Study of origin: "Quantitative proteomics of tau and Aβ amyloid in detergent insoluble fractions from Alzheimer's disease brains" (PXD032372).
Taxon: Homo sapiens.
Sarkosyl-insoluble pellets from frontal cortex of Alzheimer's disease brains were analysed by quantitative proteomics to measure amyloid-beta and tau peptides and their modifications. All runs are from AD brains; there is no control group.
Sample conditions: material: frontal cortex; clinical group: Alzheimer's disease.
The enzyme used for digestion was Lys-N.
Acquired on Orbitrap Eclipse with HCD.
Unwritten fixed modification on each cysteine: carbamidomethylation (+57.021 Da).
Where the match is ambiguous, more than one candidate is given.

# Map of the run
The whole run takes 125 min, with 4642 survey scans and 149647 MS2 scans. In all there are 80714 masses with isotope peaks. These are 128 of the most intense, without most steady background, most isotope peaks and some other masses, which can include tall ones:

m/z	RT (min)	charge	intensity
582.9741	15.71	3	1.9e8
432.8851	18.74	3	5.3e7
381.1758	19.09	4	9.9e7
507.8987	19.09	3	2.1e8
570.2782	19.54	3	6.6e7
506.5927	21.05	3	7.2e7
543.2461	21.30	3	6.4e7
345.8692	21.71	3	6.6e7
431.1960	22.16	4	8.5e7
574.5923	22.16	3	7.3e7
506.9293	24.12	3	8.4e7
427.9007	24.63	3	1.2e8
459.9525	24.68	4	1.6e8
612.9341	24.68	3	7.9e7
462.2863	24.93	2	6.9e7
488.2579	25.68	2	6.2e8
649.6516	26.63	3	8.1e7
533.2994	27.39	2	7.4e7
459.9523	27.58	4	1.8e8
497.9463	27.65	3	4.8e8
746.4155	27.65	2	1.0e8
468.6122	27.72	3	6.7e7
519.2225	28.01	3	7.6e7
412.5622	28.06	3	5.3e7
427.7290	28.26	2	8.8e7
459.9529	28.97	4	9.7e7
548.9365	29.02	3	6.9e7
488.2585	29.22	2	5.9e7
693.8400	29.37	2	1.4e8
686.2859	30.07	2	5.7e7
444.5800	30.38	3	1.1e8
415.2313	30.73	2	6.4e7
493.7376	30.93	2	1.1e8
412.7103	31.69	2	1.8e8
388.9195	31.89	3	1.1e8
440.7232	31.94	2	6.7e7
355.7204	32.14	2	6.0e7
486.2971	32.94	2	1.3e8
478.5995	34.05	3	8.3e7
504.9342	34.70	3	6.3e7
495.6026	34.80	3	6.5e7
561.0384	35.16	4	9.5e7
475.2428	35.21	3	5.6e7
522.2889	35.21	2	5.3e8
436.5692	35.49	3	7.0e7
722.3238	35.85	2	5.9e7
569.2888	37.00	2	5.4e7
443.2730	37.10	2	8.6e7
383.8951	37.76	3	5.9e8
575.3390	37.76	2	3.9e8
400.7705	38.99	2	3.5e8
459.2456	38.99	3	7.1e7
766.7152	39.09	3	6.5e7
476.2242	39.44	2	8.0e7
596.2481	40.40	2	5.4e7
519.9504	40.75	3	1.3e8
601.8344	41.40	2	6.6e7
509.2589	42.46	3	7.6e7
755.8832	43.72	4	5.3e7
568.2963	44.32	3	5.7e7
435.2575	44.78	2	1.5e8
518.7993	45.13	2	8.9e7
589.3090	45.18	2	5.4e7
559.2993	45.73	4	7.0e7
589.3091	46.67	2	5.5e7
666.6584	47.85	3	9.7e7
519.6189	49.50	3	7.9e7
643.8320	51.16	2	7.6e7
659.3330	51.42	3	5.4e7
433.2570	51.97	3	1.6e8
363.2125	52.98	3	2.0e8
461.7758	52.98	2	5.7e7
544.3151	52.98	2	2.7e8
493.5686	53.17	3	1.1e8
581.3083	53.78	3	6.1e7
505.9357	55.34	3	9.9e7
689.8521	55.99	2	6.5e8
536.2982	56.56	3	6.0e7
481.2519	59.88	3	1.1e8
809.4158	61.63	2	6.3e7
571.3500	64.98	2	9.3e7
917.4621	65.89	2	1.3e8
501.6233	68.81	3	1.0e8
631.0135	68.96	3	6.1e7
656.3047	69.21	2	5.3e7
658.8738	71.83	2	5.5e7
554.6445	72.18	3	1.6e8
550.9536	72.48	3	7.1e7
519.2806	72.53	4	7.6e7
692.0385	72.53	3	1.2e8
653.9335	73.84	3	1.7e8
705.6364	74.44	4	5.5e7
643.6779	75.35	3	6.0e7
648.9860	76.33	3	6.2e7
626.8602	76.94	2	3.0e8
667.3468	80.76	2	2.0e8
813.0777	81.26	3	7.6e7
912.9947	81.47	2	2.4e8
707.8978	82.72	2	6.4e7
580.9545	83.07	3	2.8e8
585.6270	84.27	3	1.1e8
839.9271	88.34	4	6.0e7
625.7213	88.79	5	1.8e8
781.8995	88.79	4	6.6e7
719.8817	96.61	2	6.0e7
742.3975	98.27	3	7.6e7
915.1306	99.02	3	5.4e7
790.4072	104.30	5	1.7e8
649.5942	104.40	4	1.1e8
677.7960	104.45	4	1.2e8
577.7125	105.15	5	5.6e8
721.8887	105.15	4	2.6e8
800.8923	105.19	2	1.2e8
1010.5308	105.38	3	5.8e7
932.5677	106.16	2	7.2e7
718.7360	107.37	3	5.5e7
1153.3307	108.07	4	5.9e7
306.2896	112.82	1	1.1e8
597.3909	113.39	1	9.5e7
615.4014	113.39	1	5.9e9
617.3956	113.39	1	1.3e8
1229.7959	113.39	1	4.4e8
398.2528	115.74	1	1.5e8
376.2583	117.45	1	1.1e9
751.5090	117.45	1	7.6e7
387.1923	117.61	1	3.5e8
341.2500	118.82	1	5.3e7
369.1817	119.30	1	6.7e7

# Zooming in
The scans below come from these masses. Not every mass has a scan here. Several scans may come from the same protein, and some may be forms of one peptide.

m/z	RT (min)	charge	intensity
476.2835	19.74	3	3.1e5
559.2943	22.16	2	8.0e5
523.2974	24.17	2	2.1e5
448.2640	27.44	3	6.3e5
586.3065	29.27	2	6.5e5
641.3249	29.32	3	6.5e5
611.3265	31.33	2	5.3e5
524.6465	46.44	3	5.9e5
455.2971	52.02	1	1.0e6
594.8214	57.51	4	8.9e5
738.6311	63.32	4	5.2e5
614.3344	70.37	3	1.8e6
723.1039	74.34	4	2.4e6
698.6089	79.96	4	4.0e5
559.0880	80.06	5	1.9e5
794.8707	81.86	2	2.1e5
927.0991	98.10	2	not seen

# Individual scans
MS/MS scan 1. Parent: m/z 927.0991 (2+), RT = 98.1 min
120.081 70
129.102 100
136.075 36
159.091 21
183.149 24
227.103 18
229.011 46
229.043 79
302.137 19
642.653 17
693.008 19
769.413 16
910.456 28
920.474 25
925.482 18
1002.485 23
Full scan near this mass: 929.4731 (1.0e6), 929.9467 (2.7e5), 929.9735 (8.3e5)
Proposed peptide: unknown

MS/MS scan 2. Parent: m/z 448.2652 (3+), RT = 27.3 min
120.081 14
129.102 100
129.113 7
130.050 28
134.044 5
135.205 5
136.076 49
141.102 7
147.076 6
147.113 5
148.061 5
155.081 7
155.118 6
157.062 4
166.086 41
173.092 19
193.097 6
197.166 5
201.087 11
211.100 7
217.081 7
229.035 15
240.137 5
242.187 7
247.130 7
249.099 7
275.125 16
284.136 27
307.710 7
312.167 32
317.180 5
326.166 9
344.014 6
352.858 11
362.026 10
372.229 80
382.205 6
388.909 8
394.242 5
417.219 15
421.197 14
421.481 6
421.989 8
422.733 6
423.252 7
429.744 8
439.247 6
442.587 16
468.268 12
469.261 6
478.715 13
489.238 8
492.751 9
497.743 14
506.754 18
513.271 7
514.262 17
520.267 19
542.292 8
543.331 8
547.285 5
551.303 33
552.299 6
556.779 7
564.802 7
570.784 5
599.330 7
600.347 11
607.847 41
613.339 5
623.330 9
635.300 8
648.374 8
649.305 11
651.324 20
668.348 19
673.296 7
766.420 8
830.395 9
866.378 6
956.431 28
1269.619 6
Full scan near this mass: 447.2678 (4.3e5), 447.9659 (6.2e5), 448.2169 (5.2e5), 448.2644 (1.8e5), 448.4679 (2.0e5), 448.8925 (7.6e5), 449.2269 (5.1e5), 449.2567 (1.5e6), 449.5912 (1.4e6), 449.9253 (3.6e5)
Proposed peptide: KLKDDIRGLRE
Reliability: near certain
From: CAP-Gly domain-containing linker protein 2 (CLIP2, Q9UDT6)
Annotation: 148.06 = y1, 372.23 = y6++, 429.74 = y7++, 551.30 = y9++, 607.85 = y10++, 242.19 = b2, 130.05 = y1-H2O, 613.34 = y5-NH3, 599.33 = y10-NH3++, 442.59 = prec-NH3+++, 129.11 = immonium R

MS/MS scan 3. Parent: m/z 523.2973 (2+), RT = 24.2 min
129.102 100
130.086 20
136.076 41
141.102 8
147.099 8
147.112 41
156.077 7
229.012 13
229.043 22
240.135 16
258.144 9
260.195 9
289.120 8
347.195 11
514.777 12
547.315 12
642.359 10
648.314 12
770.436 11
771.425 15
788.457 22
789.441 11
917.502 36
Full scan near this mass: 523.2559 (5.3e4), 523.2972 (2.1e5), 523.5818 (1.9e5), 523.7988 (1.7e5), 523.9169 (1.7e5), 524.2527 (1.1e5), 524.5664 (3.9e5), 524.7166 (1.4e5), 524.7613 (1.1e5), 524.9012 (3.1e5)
Proposed peptide: KEQISLAEK
Reliability: near certain
From: CAP-Gly domain-containing linker protein 2 (CLIP2, Q9UDT6)
Annotation: 147.11 = y1, 347.20 = y3, 547.32 = y5, 788.46 = y7, 917.50 = y8, 258.14 = b2, 770.44 = b7, 129.10 = y1-H2O, 130.09 = y1-NH3, 771.43 = y7-NH3, 240.14 = b2-H2O, 514.78 = prec-NH3++

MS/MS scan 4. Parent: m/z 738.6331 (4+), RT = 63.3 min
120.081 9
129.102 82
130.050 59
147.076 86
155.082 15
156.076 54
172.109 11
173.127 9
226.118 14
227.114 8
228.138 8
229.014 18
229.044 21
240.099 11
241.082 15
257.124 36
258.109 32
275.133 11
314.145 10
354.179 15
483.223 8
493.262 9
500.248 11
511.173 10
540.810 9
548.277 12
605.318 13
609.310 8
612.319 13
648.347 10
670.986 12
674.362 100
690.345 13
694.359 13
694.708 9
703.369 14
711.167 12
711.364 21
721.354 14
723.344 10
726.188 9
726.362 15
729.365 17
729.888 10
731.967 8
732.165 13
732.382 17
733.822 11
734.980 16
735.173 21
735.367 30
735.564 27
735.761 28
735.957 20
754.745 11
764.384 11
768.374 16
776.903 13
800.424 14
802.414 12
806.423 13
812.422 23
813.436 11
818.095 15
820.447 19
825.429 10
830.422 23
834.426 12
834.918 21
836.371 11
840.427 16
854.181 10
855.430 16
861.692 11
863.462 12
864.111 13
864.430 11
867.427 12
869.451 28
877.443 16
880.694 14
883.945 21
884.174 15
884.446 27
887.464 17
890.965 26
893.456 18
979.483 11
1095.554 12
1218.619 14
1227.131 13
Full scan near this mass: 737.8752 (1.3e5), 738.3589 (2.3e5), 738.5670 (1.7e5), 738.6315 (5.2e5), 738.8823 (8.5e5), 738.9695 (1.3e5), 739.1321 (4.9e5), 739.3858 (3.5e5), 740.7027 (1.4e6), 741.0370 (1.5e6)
Proposed peptide: KLDSLASDHQKSLEDLKATLNSGPGAQQ
Reliability: very likely
From: CAP-Gly domain-containing linker protein 2 (CLIP2, Q9UDT6)
Annotation: 147.08 = y1, 275.13 = y2, 500.25 = y5, 830.42 = b8, 1095.55 = b10, 548.28 = b10++, 612.32 = b11++, 776.90 = b14++, 834.43 = b15++, 890.97 = b16++, 694.36 = b19+++, 818.10 = b23+++, 869.45 = b25+++, 130.05 = y1-NH3, 257.12 = y2-H2O, 258.11 = y2-NH3, 483.22 = y5-NH3, 812.42 = b8-H2O, 703.37 = b13-H2O++, 768.37 = b14-NH3++, 226.12 = int PGA, 354.18 = int PGAQ

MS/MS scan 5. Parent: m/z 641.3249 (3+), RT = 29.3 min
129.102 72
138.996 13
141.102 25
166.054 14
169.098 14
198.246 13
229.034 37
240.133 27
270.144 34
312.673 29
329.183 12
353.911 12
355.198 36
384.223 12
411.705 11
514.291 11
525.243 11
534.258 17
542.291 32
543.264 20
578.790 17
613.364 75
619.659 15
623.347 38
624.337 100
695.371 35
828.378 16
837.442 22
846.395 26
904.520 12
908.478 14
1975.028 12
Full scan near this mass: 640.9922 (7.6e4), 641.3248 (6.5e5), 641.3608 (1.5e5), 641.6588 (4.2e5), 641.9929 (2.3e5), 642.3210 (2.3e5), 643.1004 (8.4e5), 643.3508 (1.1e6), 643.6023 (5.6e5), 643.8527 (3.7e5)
Proposed peptide: KQSSGPSSSPAAAAAPEKPGP
Reliability: very likely
From: CAP-Gly domain-containing linker protein 2 (CLIP2, Q9UDT6)
Annotation: 270.14 = y3, 624.34 = y6, 312.67 = y6++, 695.37 = y7, 837.44 = y9, 908.48 = y10, 846.40 = b9, 543.26 = b12++, 578.79 = b13++, 240.13 = b2-NH3, 828.38 = b9-H2O, 534.26 = b12-H2O++, 141.10 = int PA-CO, 169.10 = int PA, 355.20 = int PEK

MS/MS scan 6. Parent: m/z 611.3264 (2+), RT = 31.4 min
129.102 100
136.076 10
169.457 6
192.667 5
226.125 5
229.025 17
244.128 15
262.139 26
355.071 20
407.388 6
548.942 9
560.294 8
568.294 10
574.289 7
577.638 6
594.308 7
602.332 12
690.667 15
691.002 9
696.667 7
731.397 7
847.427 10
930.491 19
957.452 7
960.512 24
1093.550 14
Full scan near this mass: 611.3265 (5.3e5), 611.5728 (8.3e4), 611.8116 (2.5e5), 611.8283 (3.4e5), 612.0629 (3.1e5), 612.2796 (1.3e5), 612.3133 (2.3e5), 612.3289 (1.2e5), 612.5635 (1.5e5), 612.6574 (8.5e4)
Proposed peptide: KYAQEVAGLKD
Reliability: near certain
From: CAP-Gly domain-containing linker protein 2 (CLIP2, Q9UDT6)
Annotation: 262.14 = y2, 731.40 = y7, 930.49 = y9, 1093.55 = y10, 847.43 = b8, 960.51 = b9, 244.13 = y2-H2O, 136.08 = immonium Y

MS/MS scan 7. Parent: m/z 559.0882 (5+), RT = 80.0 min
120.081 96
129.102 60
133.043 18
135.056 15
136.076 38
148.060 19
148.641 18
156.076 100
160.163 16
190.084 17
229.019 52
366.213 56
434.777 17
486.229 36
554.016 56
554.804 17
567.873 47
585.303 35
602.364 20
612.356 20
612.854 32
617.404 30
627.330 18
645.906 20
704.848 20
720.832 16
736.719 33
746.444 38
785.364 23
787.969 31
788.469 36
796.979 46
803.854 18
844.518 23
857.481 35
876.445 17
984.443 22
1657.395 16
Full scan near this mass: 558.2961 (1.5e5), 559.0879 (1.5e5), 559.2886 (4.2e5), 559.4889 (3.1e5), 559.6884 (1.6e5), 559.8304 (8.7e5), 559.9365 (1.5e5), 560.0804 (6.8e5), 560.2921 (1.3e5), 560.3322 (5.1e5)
Proposed peptide: KNDGAVAGTRYFQCPPKFGLFAPIH
Reliability: very likely
From: CAP-Gly domain-containing linker protein 2 (CLIP2, Q9UDT6)
Annotation: 156.08 = y1, 366.21 = y3, 612.36 = y11++, 486.23 = b5, 585.30 = b6, 704.85 = b13++, 736.72 = b20+++, 120.08 = immonium F, 133.04 = immonium C(cam), 136.08 = immonium Y

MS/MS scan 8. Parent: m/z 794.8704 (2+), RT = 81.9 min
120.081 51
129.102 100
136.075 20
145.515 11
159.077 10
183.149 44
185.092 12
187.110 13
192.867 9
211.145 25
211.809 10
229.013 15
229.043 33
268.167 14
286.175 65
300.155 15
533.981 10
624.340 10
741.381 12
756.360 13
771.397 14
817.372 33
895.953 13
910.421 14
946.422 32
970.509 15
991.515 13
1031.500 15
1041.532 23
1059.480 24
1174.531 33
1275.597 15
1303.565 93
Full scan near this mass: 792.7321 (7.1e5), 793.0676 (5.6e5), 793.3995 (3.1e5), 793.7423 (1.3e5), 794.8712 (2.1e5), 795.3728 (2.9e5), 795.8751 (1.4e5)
Proposed peptide: KGEWCGVELDEPLG
Reliability: very likely
From: CAP-Gly domain-containing linker protein 2 (CLIP2, Q9UDT6) (or a close relative)
Annotation: 286.18 = y3, 817.37 = b7, 946.42 = b8, 1059.48 = b9, 1174.53 = b10, 1303.57 = b11, 268.17 = y3-H2O, 1031.50 = a9

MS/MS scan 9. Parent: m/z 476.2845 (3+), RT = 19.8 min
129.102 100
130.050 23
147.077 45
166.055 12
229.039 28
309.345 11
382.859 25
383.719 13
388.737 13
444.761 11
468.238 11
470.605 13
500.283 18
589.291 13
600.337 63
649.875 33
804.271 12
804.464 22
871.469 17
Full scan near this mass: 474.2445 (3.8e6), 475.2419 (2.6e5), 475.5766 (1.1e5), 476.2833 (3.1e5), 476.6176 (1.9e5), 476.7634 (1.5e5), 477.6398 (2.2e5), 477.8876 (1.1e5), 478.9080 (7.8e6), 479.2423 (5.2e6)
Proposed peptide: KVTVKGPKGEERV
Reliability: very likely
From: Filamin-A (FLNA, P21333)
Annotation: 589.29 = y5, 871.47 = y8, 500.28 = y9++, 600.34 = y11++, 649.88 = y12++, 470.61 = prec-NH3+++

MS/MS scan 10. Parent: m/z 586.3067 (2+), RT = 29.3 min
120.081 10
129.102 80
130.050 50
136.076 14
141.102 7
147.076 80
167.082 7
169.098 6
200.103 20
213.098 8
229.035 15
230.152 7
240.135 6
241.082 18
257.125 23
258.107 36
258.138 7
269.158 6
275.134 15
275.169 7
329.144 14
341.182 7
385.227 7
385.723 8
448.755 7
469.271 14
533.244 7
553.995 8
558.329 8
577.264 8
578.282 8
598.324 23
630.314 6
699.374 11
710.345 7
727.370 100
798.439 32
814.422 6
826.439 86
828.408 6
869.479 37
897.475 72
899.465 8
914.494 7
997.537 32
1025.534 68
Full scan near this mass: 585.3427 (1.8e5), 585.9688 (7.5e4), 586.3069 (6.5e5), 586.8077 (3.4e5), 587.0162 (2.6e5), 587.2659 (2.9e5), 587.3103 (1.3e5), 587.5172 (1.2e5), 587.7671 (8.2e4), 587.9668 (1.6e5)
Proposed peptide: KATLNSGPGAQQ
Reliability: very likely
Other candidates: RLQAEEVAQQ, long shot
From: CAP-Gly domain-containing linker protein 2 (CLIP2, Q9UDT6)
Annotation (first sequence): 147.08 = y1, 275.13 = y2, 826.44 = b9, 897.48 = b10, 1025.53 = b11, 130.05 = y1-NH3, 257.13 = y2-H2O, 258.11 = y2-NH3, 329.14 = y3-NH3, 598.32 = b6-NH3, 798.44 = a9, 869.48 = a10, 997.54 = a11, 200.10 = int AQ

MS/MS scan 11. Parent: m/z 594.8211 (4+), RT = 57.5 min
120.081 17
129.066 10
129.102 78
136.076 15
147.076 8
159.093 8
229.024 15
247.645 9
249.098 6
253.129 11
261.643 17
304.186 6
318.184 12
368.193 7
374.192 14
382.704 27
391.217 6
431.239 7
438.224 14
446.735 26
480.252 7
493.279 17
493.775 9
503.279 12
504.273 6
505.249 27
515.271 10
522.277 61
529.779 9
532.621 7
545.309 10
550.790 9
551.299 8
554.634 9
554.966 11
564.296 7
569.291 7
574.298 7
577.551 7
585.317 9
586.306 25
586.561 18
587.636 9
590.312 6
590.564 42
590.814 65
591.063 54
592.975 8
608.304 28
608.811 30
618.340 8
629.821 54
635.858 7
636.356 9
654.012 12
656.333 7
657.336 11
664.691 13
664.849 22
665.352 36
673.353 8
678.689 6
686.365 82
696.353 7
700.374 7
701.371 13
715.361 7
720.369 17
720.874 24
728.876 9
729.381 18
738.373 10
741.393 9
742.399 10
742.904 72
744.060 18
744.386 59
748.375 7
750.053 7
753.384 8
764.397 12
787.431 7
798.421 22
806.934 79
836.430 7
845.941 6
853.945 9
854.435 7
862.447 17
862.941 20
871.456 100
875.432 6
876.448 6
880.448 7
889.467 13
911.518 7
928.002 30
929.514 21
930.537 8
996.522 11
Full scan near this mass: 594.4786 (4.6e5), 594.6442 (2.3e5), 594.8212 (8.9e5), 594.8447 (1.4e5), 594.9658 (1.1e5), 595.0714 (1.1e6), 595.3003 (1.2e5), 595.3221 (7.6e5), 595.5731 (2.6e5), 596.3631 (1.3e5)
Proposed peptide: KQQHIEQLLAERDLERAEVA
Reliability: near certain
From: CAP-Gly domain-containing linker protein 2 (CLIP2, Q9UDT6) (or a close relative)
Annotation: 545.31 = y5, 787.43 = y7, 529.78 = y9++, 629.82 = y11++, 686.37 = y12++, 742.90 = y13++, 806.93 = y14++, 871.46 = y15++, 928.00 = y16++, 996.52 = y17++, 664.69 = y17+++, 750.05 = y19+++, 522.28 = b4, 261.64 = b4++, 318.18 = b5++, 764.40 = b6, 382.70 = b6++, 446.74 = b7++, 503.28 = b8++, 656.33 = y6-H2O, 798.42 = y14-NH3++, 862.45 = y15-H2O++, 862.94 = y15-NH3++, 120.08 = b2-H2O++, 368.19 = b3-NH3, 504.27 = b4-H2O, 505.25 = b4-NH3, 253.13 = b4-NH3++, 618.34 = b5-NH3, 374.19 = b6-NH3++, 875.43 = b7-NH3, 438.22 = b7-NH3++, 551.30 = b9-NH3++, 590.31 = prec-H2O++++, 590.56 = prec-NH3++++, 590.81 = prec-NH3++++ 13C, 591.06 = prec-NH3++++ 13C2

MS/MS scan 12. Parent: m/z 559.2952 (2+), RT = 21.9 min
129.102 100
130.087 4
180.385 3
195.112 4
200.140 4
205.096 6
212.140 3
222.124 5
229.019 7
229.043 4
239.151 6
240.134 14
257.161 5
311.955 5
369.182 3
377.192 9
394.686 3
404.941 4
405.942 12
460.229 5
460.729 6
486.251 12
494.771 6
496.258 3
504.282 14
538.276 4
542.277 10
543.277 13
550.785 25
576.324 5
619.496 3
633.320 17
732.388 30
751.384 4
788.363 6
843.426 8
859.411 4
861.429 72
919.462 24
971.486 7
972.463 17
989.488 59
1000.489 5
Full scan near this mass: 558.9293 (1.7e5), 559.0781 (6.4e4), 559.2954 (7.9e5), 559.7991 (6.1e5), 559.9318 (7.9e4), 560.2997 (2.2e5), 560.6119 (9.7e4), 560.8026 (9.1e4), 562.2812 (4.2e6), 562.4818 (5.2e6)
Proposed peptide: KQEVESLRE
Reliability: near certain
From: CAP-Gly domain-containing linker protein 2 (CLIP2, Q9UDT6)
Annotation: 504.28 = y4, 633.32 = y5, 732.39 = y6, 861.43 = y7, 989.49 = y8, 257.16 = b2, 843.43 = y7-H2O, 971.49 = y8-H2O, 972.46 = y8-NH3, 239.15 = b2-H2O, 240.13 = b2-NH3, 369.18 = b3-NH3, 550.79 = prec-NH3++

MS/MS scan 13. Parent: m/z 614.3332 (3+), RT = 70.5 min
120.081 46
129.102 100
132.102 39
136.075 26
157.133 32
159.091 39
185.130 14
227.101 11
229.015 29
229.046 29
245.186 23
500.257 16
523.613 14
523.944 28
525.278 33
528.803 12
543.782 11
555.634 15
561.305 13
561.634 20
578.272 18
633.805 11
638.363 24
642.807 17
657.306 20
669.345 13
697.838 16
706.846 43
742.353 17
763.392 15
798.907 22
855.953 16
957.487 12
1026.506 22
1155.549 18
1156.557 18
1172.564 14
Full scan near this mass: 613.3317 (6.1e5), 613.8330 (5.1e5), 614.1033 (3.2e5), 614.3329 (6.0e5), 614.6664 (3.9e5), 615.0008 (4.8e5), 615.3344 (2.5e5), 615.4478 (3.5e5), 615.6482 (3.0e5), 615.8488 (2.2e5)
Proposed peptide: KATSHICEVEKEIALL
Reliability: near certain
From: CAP-Gly domain-containing linker protein 2 (CLIP2, Q9UDT6)
Annotation: 132.10 = y1, 245.19 = y2, 525.28 = b5, 638.36 = b6, 1026.51 = b9, 1155.55 = b10, 578.27 = b10++, 706.85 = b12++, 763.39 = b13++, 798.91 = b14++, 633.81 = b11-NH3++, 697.84 = b12-H2O++, 1156.56 = b10 13C

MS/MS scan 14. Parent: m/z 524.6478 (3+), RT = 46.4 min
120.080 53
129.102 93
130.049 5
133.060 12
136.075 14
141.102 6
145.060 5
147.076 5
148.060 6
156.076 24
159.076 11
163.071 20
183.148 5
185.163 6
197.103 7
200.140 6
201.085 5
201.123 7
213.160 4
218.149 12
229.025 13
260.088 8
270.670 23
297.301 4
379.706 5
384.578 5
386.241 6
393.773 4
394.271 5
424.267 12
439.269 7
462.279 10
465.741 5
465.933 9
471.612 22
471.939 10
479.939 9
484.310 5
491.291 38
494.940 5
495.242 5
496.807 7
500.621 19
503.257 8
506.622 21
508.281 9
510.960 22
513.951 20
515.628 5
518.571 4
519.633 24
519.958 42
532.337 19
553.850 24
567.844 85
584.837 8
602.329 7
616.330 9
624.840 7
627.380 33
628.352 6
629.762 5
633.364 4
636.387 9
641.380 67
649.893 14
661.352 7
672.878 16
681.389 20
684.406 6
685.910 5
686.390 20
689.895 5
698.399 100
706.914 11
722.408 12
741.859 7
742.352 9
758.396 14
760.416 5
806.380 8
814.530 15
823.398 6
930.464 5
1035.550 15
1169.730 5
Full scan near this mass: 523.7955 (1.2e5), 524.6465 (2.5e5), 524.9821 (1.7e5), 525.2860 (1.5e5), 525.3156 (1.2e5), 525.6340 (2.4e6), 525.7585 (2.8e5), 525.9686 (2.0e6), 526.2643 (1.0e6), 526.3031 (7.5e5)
Proposed peptide: KVIRIGFPSTSPAKA
Reliability: very likely
From: CAP-Gly domain-containing linker protein 2 (CLIP2, Q9UDT6)
Annotation: 218.15 = y2, 386.24 = y4, 661.35 = y7, 758.40 = y8, 379.71 = y8++, 672.88 = y13++, 722.41 = y14++, 814.53 = b7, 200.14 = y2-H2O, 201.12 = y2-NH3, 491.29 = b9-NH3++, 584.84 = b11-H2O++, 633.36 = b12-H2O++, 120.08 = immonium F

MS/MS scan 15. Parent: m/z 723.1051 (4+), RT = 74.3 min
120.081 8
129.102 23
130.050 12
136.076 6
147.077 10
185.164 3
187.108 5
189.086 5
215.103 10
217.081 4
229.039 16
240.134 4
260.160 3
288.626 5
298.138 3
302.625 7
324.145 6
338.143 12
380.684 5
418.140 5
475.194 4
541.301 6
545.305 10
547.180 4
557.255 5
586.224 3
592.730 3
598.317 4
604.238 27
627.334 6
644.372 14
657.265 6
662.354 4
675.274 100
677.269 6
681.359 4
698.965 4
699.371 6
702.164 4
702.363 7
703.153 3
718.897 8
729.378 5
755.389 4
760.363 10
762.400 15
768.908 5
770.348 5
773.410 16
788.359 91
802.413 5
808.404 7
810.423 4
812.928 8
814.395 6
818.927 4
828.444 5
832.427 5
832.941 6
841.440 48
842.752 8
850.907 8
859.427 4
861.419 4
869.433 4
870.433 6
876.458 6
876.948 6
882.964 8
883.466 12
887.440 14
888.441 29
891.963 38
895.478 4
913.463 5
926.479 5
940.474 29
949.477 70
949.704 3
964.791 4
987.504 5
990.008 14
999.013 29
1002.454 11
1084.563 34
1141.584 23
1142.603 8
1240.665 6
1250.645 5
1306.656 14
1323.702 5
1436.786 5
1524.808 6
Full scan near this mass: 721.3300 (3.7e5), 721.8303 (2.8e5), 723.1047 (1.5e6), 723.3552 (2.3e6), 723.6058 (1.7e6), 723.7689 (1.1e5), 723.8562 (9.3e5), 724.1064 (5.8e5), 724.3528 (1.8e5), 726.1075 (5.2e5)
Proposed peptide: KTTYFEIFTAGAGTGEVEVVIQDPMGQ with an M+1 precursor
Reliability: toss-up
From: Filamin-A (FLNA, P21333), if the peptide is right
Annotation: 147.08 = y1, 675.27 = y6, 788.36 = y7, 887.44 = y8, 883.47 = b7, 130.05 = y1-NH3, 657.27 = y6-H2O, 770.35 = y7-H2O, 869.43 = y8-H2O, 120.08 = immonium F, 136.08 = immonium Y, 870.43 = y8-H2O 13C, 888.44 = y8 13C

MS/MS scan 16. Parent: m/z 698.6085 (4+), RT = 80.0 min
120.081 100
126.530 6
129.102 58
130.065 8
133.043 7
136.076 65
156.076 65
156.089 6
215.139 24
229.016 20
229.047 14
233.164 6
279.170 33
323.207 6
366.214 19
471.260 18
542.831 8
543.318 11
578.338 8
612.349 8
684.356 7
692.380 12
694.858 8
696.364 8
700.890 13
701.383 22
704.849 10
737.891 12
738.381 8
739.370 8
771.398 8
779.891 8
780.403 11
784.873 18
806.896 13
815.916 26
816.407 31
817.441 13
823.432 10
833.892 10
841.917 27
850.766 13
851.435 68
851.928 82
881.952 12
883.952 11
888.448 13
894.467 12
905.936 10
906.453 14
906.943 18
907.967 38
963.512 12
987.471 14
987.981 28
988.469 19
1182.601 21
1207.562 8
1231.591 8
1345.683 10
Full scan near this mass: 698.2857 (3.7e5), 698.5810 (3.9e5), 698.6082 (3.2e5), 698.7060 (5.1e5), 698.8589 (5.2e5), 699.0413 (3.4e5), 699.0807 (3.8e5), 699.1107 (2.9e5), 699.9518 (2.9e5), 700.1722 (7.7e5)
The same neutral mass as scan 7, at another charge and at about the same time. The peaks in common include scan 7's b13++, y1, y3 and y11++.
Proposed peptide: KNDGAVAGTRYFQCPPKFGLFAPIH
Reliability: toss-up
From: CAP-Gly domain-containing linker protein 2 (CLIP2, Q9UDT6), if the peptide is right
Annotation: 156.08 = y1, 366.21 = y3, 612.35 = y11++, 692.38 = y12++, 888.45 = y24+++, 704.85 = b13++, 784.87 = b14++, 323.21 = int PPK, 120.08 = immonium F, 133.04 = immonium C(cam), 136.08 = immonium Y

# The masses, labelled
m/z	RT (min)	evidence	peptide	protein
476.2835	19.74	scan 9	KVTVKGPKGEERV	FLNA
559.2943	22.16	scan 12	KQEVESLRE	CLIP2
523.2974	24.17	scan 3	KEQISLAEK	CLIP2
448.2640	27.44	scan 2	KLKDDIRGLRE	CLIP2
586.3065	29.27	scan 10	KATLNSGPGAQQ	CLIP2
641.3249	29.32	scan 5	KQSSGPSSSPAAAAAPEKPGP	CLIP2
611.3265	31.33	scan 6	KYAQEVAGLKD	CLIP2
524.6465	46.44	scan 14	KVIRIGFPSTSPAKA	CLIP2
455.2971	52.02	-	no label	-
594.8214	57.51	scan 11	KQQHIEQLLAERDLERAEVA	CLIP2 (or a close relative)
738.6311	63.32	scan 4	KLDSLASDHQKSLEDLKATLNSGPGAQQ	CLIP2
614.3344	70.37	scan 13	KATSHICEVEKEIALL	CLIP2
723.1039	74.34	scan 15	KTTYFEIFTAGAGTGEVEVVIQDPMGQ with an M+1 precursor (uncertain)	FLNA, if the peptide is right
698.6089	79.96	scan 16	KNDGAVAGTRYFQCPPKFGLFAPIH (uncertain)	CLIP2, if the peptide is right
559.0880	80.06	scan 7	KNDGAVAGTRYFQCPPKFGLFAPIH	CLIP2
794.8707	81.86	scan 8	KGEWCGVELDEPLG	CLIP2 (or a close relative)
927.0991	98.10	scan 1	no label	-

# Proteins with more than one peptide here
- Scans 2, 3, 4, 5, 6, 7, 8, 10, 11, 12, 13 and 14: 12 peptides of CAP-Gly domain-containing linker protein 2 (CLIP2, Q9UDT6). These scans cover residues 46-66, 245-298, 364-399, 587-597, 616-643, 753-761, 777-785 and 945-955 of its 1046 residues. 2 of the peptides could also come from a close relative. Scan 16 may belong here too.